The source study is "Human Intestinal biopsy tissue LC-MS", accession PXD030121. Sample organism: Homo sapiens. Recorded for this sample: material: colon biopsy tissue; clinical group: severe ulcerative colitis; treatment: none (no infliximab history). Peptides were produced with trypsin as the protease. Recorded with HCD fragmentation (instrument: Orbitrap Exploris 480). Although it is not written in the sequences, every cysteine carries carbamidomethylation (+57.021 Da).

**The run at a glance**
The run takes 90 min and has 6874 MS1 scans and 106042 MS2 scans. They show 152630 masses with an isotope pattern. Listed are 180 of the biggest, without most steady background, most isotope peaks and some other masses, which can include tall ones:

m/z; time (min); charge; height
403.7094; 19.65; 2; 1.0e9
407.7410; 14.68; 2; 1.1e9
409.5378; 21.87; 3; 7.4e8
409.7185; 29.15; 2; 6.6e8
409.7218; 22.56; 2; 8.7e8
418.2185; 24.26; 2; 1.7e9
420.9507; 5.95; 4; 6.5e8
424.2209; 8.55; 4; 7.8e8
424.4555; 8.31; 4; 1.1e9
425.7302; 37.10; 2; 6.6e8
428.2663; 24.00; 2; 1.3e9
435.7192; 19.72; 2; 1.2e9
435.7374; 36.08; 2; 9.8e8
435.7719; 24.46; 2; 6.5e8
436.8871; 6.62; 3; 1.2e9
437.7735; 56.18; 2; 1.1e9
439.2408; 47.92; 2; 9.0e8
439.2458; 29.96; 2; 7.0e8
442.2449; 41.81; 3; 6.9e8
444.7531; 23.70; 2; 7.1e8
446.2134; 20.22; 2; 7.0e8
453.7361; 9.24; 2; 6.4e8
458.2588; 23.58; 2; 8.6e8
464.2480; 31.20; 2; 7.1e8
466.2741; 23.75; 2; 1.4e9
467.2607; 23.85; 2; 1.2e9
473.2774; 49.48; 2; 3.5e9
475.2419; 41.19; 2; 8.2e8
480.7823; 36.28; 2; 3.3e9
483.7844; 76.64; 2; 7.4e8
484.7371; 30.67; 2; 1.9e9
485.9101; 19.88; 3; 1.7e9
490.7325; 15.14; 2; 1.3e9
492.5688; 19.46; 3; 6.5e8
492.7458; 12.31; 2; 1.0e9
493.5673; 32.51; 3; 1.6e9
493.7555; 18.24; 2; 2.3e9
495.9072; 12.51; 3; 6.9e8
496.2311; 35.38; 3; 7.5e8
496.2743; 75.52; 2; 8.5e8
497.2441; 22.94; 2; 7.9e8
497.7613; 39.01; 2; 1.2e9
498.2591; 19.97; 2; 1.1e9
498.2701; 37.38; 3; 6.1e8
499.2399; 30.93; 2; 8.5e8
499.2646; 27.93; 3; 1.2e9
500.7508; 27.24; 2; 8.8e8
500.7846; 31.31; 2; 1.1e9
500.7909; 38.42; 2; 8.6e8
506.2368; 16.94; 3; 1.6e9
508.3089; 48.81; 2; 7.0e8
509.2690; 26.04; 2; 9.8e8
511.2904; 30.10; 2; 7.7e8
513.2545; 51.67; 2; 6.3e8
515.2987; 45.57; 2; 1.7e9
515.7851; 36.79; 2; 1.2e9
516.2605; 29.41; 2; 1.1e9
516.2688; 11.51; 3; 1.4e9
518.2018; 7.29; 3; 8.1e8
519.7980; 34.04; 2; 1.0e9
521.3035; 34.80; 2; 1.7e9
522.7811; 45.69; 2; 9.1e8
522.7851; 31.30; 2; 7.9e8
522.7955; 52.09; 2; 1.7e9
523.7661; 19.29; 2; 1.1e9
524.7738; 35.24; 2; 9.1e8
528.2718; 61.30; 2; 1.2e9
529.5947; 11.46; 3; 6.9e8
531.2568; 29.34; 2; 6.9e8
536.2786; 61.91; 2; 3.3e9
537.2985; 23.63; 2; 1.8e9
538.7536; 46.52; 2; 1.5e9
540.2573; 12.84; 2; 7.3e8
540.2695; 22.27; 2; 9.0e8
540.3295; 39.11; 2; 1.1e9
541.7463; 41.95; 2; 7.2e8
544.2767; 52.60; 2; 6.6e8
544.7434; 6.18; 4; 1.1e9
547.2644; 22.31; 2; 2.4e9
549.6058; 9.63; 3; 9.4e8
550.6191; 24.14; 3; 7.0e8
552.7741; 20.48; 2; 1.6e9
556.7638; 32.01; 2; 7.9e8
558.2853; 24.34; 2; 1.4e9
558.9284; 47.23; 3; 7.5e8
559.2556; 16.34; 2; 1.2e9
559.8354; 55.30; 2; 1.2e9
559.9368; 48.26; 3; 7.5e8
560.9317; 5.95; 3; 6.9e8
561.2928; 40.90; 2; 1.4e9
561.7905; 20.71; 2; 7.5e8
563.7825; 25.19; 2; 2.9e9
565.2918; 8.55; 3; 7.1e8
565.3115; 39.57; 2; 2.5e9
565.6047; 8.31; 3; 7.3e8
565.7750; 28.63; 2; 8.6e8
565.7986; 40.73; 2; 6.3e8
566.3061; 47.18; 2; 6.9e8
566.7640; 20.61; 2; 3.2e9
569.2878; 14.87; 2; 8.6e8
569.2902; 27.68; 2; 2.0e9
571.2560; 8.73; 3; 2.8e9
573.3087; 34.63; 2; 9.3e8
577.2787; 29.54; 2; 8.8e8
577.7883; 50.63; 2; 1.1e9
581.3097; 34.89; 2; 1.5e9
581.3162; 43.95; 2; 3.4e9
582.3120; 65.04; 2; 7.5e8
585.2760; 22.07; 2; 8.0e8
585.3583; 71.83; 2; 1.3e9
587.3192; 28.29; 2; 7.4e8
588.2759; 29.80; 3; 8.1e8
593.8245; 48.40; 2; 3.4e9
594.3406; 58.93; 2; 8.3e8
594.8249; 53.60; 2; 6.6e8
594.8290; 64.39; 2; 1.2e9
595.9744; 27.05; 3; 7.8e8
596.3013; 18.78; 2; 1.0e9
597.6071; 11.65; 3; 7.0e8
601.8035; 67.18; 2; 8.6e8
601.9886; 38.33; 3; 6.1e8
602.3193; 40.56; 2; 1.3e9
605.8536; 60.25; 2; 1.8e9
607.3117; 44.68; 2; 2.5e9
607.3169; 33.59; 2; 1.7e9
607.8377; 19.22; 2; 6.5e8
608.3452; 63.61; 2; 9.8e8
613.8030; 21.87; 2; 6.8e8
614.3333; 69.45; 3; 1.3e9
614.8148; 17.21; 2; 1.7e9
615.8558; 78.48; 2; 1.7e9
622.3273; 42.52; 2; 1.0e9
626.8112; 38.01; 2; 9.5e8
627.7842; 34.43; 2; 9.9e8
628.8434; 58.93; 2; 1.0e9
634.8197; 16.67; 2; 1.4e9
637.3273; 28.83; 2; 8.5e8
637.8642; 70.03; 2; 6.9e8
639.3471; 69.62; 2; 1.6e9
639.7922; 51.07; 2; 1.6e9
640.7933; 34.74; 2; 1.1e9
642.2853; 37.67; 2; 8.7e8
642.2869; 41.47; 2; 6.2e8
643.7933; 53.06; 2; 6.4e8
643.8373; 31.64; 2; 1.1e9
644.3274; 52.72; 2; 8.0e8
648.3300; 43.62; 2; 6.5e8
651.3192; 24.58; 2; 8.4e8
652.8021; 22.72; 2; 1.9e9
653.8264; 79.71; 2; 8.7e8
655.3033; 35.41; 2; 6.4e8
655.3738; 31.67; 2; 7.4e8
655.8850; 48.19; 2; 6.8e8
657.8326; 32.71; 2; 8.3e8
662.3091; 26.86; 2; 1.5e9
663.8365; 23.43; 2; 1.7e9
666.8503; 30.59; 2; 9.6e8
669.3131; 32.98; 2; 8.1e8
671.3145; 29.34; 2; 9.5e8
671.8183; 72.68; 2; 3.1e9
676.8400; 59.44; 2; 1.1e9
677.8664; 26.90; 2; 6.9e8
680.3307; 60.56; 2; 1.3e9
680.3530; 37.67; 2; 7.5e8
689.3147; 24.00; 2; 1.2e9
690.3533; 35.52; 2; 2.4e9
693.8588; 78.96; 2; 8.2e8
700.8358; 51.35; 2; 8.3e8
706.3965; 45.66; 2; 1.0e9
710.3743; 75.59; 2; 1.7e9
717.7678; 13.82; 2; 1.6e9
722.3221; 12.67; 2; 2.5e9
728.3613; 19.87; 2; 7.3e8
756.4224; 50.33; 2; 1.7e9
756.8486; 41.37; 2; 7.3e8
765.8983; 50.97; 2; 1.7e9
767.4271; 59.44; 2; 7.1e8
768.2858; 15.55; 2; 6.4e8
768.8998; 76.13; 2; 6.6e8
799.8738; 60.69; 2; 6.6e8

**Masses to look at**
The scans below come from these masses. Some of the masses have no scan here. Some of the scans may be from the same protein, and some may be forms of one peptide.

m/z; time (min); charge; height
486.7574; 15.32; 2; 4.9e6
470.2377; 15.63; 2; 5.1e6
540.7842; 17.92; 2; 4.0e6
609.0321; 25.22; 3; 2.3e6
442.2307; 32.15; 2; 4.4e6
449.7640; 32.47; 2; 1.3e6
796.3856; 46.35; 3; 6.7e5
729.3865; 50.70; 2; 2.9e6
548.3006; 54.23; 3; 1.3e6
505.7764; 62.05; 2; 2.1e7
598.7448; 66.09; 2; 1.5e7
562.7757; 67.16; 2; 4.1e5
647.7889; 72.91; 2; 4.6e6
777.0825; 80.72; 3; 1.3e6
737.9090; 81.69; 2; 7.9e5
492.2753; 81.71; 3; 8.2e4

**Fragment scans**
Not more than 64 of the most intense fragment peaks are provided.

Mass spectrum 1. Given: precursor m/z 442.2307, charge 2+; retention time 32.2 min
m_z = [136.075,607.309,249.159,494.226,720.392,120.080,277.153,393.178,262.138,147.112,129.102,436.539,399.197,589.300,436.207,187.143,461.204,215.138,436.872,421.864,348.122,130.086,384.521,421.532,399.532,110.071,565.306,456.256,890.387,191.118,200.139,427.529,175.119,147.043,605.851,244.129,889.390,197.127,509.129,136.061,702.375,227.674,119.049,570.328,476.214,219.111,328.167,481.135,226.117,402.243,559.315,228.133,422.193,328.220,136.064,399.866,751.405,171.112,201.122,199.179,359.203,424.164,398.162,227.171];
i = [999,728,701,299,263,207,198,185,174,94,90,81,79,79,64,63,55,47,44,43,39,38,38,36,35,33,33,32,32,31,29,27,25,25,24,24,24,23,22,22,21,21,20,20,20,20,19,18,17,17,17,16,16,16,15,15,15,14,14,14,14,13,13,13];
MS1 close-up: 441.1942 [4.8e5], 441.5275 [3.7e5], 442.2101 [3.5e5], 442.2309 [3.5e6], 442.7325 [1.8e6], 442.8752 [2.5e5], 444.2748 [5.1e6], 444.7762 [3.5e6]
Matched peaks: 147.11 y1+ +K, 262.14 y2+ +D, 393.18 y3+ +M, 494.23 y4+ +T, 607.31 y5+ +L, 720.39 y6+ +L, 277.15 b2+ +YL, 129.10 y1-H2O+, 130.09 y1-NH3+, 244.13 y2-H2O+, 476.21 y4-H2O+, 589.30 y5-H2O+, 249.16 a2+, 187.14 internal-LT-CO, 197.13 internal-LT-H2O, 215.14 internal-LT, 328.22 internal-LLT, 348.12 internal-TMD, 461.20 internal-LTMD, 136.08 immonium Y
Proposed peptide: YLLTMDK
Probability correct: 0.99
Protein: SUMO-activating enzyme subunit 2 (UBA2, Q9UBT2)

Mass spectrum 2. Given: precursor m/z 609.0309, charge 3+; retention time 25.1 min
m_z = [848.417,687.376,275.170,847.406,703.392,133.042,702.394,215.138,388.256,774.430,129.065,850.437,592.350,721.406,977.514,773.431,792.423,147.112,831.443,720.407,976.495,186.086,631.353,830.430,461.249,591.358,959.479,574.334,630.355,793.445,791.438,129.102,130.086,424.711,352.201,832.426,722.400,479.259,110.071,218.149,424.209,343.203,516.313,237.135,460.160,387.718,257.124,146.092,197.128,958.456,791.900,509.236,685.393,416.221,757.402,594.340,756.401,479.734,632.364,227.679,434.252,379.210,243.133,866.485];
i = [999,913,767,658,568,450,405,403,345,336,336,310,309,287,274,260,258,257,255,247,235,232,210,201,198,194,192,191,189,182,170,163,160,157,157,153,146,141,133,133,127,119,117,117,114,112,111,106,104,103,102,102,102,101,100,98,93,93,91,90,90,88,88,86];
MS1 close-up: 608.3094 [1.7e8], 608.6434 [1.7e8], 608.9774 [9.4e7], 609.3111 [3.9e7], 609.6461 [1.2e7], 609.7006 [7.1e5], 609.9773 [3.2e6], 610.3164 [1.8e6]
Matched peaks: -
Proposed peptide: unassigned
Part of the spectrum fits: EIVHIQAGQCGNQIGAK (3+), giving 147.11 y1+, 218.15 y2+, 243.13 b2+, 275.17 y3+, 388.26 y4+, 479.26 b4+, 516.31 y5+, 630.36 y6+, 687.38 y7+, 720.41 b6+, 791.44 b7+, 847.41 y8+

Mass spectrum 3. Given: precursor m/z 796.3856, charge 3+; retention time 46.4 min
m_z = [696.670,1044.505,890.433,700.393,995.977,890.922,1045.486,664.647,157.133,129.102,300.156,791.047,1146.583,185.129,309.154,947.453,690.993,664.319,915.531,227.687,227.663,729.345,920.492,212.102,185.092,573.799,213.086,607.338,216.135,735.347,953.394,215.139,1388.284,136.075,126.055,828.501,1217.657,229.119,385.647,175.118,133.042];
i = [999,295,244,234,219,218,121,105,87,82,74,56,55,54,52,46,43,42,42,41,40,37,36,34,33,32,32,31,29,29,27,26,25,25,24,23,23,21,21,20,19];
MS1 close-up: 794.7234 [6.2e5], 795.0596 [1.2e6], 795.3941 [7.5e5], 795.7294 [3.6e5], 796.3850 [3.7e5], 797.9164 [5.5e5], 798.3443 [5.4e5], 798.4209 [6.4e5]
Matched peaks: 175.12 y1+ +R, 700.39 y6+, 828.50 y7+ +K, 915.53 y8+ +S, 1146.58 y10+ +CA, 573.80 y10++, 890.43 y15++, 947.45 y16++ +N, 995.98 y17++ +P, 1044.51 y18++ +P, 696.67 y18+++, 185.13 b2+ +AL, 300.16 b3+ +D, 157.13 a2+, 309.15 internal-PPN, 133.04 immonium C(cam), 136.08 immonium Y
Proposed peptide: ALDPPNPNCYVCASKPEVTVR
Probability correct: 0.99
Protein: SUMO-activating enzyme subunit 2 (UBA2, Q9UBT2)

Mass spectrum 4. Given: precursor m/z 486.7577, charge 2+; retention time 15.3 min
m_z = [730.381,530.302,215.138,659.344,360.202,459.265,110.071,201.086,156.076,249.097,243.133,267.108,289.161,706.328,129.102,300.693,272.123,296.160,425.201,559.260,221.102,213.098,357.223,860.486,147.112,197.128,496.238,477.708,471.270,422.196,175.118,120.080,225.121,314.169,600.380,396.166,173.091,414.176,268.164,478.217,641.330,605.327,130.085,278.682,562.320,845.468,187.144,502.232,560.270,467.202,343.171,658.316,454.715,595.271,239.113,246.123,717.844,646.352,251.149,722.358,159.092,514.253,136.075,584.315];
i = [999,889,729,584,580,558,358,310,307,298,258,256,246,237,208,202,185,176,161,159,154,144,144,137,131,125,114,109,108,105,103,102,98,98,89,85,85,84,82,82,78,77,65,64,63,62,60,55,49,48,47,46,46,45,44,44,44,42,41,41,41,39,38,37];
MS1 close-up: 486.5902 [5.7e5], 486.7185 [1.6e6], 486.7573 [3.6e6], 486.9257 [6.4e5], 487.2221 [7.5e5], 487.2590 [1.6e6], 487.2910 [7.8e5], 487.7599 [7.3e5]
Matched peaks: 175.12 y1+ +R, 289.16 y3+ +GG, 360.20 y4+ +A, 459.27 y5+ +V, 530.30 y6+ +A, 659.34 y7+ +E, 730.38 y8+ +A, 243.13 b2+ +EL, 314.17 b3+ +A, 514.25 b5+ +EA, 343.17 y4-NH3+, 641.33 y7-H2O+, 225.12 b2-H2O+, 296.16 b3-H2O+, 425.20 b4-H2O+, 496.24 b5-H2O+, 215.14 a2+, 173.09 internal-AE-CO, 201.09 internal-AE, 272.12 internal-AEA
Proposed peptide: ELAEAVAGGR
Probability correct: 0.99
Protein: SUMO-activating enzyme subunit 2 (UBA2, Q9UBT2)

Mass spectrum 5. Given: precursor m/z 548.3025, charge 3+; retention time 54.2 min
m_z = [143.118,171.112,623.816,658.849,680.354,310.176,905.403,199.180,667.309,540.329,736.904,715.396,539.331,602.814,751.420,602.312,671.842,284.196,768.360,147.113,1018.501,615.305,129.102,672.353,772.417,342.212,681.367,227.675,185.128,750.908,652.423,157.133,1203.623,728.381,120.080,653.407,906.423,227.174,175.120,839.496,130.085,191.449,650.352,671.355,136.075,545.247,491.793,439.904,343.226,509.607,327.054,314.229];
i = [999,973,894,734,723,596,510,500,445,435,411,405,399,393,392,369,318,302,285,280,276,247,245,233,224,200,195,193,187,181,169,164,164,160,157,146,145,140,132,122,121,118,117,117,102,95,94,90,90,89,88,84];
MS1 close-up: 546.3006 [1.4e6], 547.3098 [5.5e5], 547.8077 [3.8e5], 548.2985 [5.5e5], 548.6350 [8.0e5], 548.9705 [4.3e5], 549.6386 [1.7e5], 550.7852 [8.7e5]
Matched peaks: 147.11 y1+ +K, 310.18 y2+ +Y, 667.31 y5+ +PME, 768.36 y6+ +T, 1018.50 y8+ +IH, 623.82 y10++ +GK(+43.01), 680.35 y11++ +I, 736.90 y12++ +I, 772.42 y13++ +A, 171.11 b2+ +VA, 284.20 b3+ +I, 129.10 y1-H2O+, 130.09 y1-NH3+, 615.31 y10-NH3++, 671.36 y11-H2O++, 671.84 y11-NH3++, 728.38 y12-NH3++, 658.85 b12-NH3++, 143.12 a2+, 157.13 internal-AI-CO, 185.13 internal-AI, 199.18 internal-II-CO, 227.17 internal-II, 342.21 internal-IGK(+43.01), 136.08 immonium Y
Proposed peptide: VAIIGK(+43.01)IHTPMEYK
Probability correct: 0.85
Protein: Isocitrate dehydrogenase [NAD] subunit beta, mitochondrial (IDH3B, O43837)

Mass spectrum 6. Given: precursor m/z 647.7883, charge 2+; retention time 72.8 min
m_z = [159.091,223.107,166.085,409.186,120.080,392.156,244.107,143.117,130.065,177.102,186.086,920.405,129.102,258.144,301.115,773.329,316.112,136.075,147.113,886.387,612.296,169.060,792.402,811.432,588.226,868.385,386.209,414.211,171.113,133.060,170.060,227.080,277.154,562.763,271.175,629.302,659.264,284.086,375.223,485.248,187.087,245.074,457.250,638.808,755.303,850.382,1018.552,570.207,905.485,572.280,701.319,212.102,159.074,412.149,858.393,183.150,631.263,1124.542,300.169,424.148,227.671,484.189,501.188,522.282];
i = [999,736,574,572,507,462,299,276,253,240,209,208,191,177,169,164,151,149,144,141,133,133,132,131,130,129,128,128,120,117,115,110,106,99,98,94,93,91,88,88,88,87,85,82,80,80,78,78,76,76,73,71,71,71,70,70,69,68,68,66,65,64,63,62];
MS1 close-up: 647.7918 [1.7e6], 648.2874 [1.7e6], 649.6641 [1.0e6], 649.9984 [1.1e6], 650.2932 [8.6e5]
Matched peaks: 166.09 y1+ +F, 223.11 y2+ +G, 409.19 y3+ +W, 186.09 b2+ +GQ, 301.12 b3+ +D, 501.19 b5+ +EA, 588.23 b6+ +S, 659.26 b7+ +A, 886.39 b10+ +GGI, 169.06 b2-NH3+, 284.09 b3-NH3+, 412.15 b4-H2O+, 570.21 b6-H2O+, 755.30 b9-H2O+, 868.39 b10-H2O+, 631.26 a7+, 858.39 a10+, 143.12 internal-GI-CO, 159.07 internal-AS, 171.11 internal-GI, 244.11 internal-WG, 245.07 internal-DE, 300.17 internal-IW, 316.11 internal-DEA, 414.21 internal-GGIW, 120.08 immonium F, 159.09 immonium W
Proposed peptide: GQDEASAGGIWGF
Probability correct: 0.99
Protein: Protein PRRC1 (PRRC1, Q96M27)

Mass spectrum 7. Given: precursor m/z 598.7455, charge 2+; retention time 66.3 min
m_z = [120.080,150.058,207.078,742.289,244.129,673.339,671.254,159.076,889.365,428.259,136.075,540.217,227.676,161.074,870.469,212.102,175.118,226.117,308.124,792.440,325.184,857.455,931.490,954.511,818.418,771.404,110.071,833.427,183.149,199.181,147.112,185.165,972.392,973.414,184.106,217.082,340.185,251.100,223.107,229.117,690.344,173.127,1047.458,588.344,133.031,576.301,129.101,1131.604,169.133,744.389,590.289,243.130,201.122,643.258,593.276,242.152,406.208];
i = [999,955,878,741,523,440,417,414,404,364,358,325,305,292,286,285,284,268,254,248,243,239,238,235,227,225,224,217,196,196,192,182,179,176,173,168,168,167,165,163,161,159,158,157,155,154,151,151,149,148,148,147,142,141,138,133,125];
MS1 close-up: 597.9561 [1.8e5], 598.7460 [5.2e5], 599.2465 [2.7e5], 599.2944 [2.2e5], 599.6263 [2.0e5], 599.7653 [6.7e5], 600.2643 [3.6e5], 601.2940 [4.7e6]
Matched peaks: 150.06 y1+ +M, 207.08 y2+ +G, 308.12 y3+ +T, 217.08 b2+ +TD, 540.22 b4+ +WH, 671.25 b5+ +M, 742.29 b6+ +A, 889.37 b7+ +F, 972.39 b8-H2O+, 643.26 a5+, 110.07 immonium H, 120.08 immonium F
Proposed peptide: TDWHMAFTGM
Probability correct: 0.99
Protein: Protein PRRC1 (PRRC1, Q96M27)

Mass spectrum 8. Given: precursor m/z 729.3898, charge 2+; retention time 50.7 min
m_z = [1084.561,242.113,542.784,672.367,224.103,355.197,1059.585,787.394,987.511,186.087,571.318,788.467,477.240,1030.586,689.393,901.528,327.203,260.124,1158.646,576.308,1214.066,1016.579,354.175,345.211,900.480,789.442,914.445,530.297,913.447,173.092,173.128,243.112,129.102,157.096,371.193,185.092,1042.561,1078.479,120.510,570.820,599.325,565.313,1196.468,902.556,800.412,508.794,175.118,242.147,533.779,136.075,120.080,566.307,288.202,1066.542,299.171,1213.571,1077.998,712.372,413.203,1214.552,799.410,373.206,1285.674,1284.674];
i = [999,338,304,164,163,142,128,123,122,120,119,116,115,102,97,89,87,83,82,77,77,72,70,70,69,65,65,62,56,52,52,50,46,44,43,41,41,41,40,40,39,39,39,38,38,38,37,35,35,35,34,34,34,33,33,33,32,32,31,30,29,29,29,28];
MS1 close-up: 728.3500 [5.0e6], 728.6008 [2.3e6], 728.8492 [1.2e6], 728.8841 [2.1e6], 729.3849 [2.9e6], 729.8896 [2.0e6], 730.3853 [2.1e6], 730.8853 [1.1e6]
Matched peaks: 175.12 y1+ +R, 288.20 y2+ +L, 571.32 y5+ +PGE, 672.37 y6+ +T, 787.39 y7+ +D, 900.48 y8+ +L, 987.51 y9+ +S, 1084.56 y10+ +P, 542.78 y10++, 599.33 y11++ +L, 1284.67 y12+ +S, 173.09 b2+ +AT, 260.12 b3+ +S, 373.21 b4+ +L, 1066.54 y10-H2O+, 533.78 y10-H2O++, 242.11 b3-H2O+, 355.20 b4-H2O+, 345.21 a4+, 157.10 internal-PS-CO, 185.09 internal-PS, 413.20 internal-PSLD, 1285.67 y12+ isotope
Proposed peptide: ATSLPSLDTPGELR selected as M+1
Probability correct: 0.90
Protein: Docking protein 3 (DOK3, Q7L591)

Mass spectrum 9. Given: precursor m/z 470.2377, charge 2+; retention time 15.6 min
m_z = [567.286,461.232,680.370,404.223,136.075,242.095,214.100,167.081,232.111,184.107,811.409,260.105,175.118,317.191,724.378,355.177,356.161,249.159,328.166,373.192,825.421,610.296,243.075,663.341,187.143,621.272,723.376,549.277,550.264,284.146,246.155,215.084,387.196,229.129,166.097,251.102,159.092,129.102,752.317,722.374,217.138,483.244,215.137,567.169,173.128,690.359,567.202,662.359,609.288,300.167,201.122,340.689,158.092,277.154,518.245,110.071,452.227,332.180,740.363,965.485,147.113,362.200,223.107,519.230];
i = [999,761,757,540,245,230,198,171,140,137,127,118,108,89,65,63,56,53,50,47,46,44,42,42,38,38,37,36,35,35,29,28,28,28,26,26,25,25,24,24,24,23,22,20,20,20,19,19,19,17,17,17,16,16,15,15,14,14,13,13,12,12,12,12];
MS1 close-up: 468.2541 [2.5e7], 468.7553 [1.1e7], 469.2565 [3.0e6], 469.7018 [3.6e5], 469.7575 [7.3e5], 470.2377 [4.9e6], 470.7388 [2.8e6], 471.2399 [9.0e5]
Matched peaks: 175.12 y1+ +R, 246.16 y2+ +A, 317.19 y3+ +A, 404.22 y4+ +S, 567.29 y5+ +Y, 284.15 y5++, 680.37 y6+ +I, 340.69 y6++, 811.41 y7+ +M, 260.11 b2+ +QM, 373.19 b3+ +I, 158.09 y1-NH3+, 229.13 y2-NH3+, 300.17 y3-NH3+, 387.20 y4-NH3+, 549.28 y5-H2O+, 550.26 y5-NH3+, 662.36 y6-H2O+, 663.34 y6-NH3+, 242.10 b2-H2O+, 243.08 b2-NH3+, 355.18 b3-H2O+, 356.16 b3-NH3+, 518.25 b4-H2O+, 519.23 b4-NH3+, 232.11 a2+, 461.23 precursor-H2O++, 223.11 internal-YS-CO, 249.16 internal-IY-CO, 251.10 internal-YS, 277.15 internal-IY, 136.08 immonium Y
Proposed peptide: QMIYSAAR
Probability correct: 0.99
Protein: Protein PRRC1 (PRRC1, Q96M27)

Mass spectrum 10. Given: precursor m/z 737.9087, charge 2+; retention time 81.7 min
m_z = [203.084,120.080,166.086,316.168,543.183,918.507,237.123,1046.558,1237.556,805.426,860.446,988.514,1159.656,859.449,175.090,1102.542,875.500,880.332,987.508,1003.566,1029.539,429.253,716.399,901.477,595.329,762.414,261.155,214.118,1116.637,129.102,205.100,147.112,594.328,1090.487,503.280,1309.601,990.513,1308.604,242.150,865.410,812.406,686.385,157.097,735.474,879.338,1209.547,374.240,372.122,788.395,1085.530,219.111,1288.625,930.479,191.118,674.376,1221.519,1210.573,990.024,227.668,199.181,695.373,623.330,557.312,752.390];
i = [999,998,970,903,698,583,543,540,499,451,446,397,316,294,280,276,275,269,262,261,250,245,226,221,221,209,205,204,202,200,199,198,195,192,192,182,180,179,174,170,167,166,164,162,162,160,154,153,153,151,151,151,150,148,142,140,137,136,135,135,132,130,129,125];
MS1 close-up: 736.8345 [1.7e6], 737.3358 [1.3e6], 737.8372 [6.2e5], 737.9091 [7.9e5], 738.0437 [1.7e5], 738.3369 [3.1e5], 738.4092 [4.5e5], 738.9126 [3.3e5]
Matched peaks: 147.11 y1+ +K, 261.16 y2+ +N, 374.24 y3+ +L, 503.28 y4+ +E, 674.38 y5+ +K(+43.01), 805.43 y6+ +M, 918.51 y7+ +I, 1046.56 y8+ +Q, 1159.66 y9+ +L, 203.08 b2+ +MA, 316.17 b3+ +I, 429.25 b4+ +L, 557.31 b5+ +Q, 129.10 y1-H2O+, 788.40 y6-NH3+, 901.48 y7-NH3+, 1029.54 y8-NH3+, 175.09 a2+
Proposed peptide: MAILQIMK(+43.01)ELNK
Probability correct: 0.90
Protein: Transcription intermediary factor 1-beta (TRIM28, Q13263)

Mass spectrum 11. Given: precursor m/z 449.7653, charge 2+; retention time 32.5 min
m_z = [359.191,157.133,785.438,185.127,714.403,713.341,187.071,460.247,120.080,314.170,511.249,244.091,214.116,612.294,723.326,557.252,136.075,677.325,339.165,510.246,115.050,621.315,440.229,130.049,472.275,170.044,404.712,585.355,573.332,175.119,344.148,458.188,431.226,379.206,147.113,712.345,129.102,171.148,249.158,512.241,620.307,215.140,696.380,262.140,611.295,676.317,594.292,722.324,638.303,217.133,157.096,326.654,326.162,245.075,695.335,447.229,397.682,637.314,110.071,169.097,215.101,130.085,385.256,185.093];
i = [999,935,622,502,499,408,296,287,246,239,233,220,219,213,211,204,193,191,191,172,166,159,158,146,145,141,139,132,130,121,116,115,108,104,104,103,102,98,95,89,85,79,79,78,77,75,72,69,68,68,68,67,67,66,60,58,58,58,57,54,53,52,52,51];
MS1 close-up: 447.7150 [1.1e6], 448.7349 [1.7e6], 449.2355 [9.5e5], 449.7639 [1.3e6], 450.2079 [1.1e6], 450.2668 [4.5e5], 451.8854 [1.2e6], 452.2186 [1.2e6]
Matched peaks: 147.11 y1+ +K, 262.14 y2+ +D, 359.19 y3+ +P, 472.28 y4+ +L, 585.36 y5+ +L, 714.40 y6+ +E, 785.44 y7+ +A, 185.13 b2+ +IA, 314.17 b3+ +E, 129.10 y1-H2O+, 130.09 y1-NH3+, 696.38 y6-H2O+, 157.13 a2+
Proposed peptide: IAELLPDK
Probability correct: 0.99
Protein: Protein PRRC1 (PRRC1, Q96M27)

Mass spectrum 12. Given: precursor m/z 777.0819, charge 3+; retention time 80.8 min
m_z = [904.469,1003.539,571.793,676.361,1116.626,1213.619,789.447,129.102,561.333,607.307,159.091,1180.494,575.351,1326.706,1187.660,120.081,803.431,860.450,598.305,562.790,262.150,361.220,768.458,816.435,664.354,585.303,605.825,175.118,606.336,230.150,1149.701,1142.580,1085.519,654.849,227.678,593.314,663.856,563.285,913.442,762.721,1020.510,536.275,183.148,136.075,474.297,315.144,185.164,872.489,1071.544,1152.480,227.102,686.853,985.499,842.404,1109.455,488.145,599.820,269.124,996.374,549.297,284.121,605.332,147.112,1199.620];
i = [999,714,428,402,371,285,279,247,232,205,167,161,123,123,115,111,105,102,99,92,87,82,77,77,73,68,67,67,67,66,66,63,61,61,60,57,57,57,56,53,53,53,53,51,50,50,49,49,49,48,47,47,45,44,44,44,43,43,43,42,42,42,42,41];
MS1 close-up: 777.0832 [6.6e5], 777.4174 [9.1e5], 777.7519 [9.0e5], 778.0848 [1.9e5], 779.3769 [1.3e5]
Matched peaks: 175.12 y1+ +R, 262.15 y2+ +S, 361.22 y3+ +V, 474.30 y4+ +L, 561.33 y5+ +S, 676.36 y6+ +D, 789.45 y7+ +L, 904.47 y8+ +D, 1003.54 y9+ +V, 1116.63 y10+ +L, 1187.66 y11+ +A, 230.15 b2+ +KT, 803.43 b7+, 860.45 b8+ +G, 1071.54 b10+ +PN, 536.28 b10++, 1142.58 b11+ +A, 571.79 b11++, 1213.62 b12+ +A, 607.31 b12++, 1326.71 b13+ +L, 663.86 b13++, 562.79 b11-H2O++, 563.29 b11-NH3++, 598.31 b12-H2O++, 654.85 b13-H2O++, 227.10 internal-PE, 269.12 internal-GPN, 120.08 immonium F, 664.35 b13++ isotope
Proposed peptide: KTPESFLGPNAALVDLDSLVSR
Probability correct: 0.99
Protein: Epsin-1 (EPN1, Q9Y6I3)

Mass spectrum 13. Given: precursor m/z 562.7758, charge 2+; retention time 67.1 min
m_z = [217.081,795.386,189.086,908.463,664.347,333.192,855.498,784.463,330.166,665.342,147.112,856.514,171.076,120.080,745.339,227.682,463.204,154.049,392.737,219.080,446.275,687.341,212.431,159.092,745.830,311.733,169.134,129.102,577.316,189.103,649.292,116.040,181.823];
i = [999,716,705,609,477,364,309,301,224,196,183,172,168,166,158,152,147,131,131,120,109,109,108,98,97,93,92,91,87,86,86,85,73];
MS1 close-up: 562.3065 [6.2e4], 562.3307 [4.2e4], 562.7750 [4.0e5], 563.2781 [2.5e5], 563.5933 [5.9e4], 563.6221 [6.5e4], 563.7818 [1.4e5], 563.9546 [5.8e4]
Matched peaks: 147.11 y1+ +K, 333.19 y2+ +W, 446.28 y3+ +I, 577.32 y4+ +M, 664.35 y5+ +S, 795.39 y6+ +M, 908.46 y7+ +I, 217.08 b2+ +SE, 330.17 b3+ +I, 129.10 y1-H2O+, 189.09 a2+, 219.08 internal-MS, 463.20 internal-IMSM, 159.09 immonium W
Proposed peptide: SEIMSMIWK
Probability correct: 0.99
Protein: Epsin-1 (EPN1, Q9Y6I3)

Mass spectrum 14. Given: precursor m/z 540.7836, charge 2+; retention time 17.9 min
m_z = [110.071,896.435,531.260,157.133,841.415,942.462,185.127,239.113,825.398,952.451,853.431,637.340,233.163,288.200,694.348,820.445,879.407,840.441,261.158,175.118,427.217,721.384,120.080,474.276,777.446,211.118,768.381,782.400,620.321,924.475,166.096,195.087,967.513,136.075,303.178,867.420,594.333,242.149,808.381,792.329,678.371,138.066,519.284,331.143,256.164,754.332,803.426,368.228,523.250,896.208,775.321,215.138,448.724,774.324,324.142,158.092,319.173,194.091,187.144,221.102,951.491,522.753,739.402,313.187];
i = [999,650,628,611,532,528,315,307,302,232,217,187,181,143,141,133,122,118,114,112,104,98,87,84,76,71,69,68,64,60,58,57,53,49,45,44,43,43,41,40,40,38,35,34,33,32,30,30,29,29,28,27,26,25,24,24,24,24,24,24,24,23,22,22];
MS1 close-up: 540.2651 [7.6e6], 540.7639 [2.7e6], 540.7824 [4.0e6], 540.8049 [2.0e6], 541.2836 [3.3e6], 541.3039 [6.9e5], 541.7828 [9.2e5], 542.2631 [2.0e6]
Matched peaks: 175.12 y1+ +R, 303.18 y2+ +Q, 474.28 y3+ +K(+43.01), 637.34 y4+ +Y, 319.17 y4++, 768.38 y5+ +M, 825.40 y6+ +G, 896.44 y7+ +A, 448.72 y7++, 185.13 b2+ +AI, 256.16 b3+ +A, 313.19 b4+ +G, 158.09 y1-NH3+, 808.38 y6-NH3+, 879.41 y7-NH3+, 157.13 a2+, 242.15 internal-IAG, 136.08 immonium Y
Proposed peptide: AIAGMYK(+43.01)QR
Probability correct: 0.90
Protein: Protein PRRC1 (PRRC1, Q96M27)

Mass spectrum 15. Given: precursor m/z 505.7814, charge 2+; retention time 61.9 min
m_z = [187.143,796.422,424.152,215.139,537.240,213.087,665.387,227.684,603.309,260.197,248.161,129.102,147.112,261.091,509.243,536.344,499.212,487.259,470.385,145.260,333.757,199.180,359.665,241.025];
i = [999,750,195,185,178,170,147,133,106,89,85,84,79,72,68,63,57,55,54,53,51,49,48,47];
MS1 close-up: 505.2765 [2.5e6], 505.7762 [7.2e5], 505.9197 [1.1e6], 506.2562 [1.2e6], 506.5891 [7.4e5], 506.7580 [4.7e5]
Matched peaks: 147.11 y1+ +K, 260.20 y2+ +I, 536.34 y4+ +YL, 665.39 y5+ +E, 796.42 y6+ +M, 215.14 b2+ +TL, 129.10 y1-H2O+, 187.14 a2+, 261.09 internal-ME, 424.15 internal-MEY, 537.24 internal-LMEY
Proposed peptide: TLMEYLIK
Probability correct: 0.99
Protein: Epsin-1 (EPN1, Q9Y6I3)

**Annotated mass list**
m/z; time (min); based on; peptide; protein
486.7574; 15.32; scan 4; ELAEAVAGGR; UBA2
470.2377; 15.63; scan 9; QMIYSAAR; PRRC1
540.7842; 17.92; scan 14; AIAGMYK(+43.01)QR; PRRC1
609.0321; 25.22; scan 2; no label; -
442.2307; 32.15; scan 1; YLLTMDK; UBA2
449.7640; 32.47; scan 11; IAELLPDK; PRRC1
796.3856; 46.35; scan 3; ALDPPNPNCYVCASKPEVTVR; UBA2
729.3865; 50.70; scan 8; ATSLPSLDTPGELR selected as M+1; DOK3
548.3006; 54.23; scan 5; VAIIGK(+43.01)IHTPMEYK; IDH3B
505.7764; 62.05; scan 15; TLMEYLIK; EPN1
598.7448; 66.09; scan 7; TDWHMAFTGM; PRRC1
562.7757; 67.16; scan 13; SEIMSMIWK; EPN1
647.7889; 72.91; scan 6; GQDEASAGGIWGF; PRRC1
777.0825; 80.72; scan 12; KTPESFLGPNAALVDLDSLVSR; EPN1
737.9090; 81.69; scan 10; MAILQIMK(+43.01)ELNK; TRIM28
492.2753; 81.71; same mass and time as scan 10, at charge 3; MAILQIMK(+43.01)ELNK; TRIM28

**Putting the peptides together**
- Scans 1, 3 and 4: 3 peptides of SUMO-activating enzyme subunit 2 (UBA2, Q9UBT2). These scans cover residues 10-19, 265-271 and 433-453 of its 640 residues.
- Scans 6, 7, 9, 11 and 14: 5 peptides of Protein PRRC1 (PRRC1, Q96M27). These scans cover residues 204-216, 335-342, 410-419 and 423-439 of its 445 residues.
- Scans 12, 13 and 15: 3 peptides of Epsin-1 (EPN1, Q9Y6I3). These scans cover residues 54-62, 79-86 and 469-490 of its 576 residues.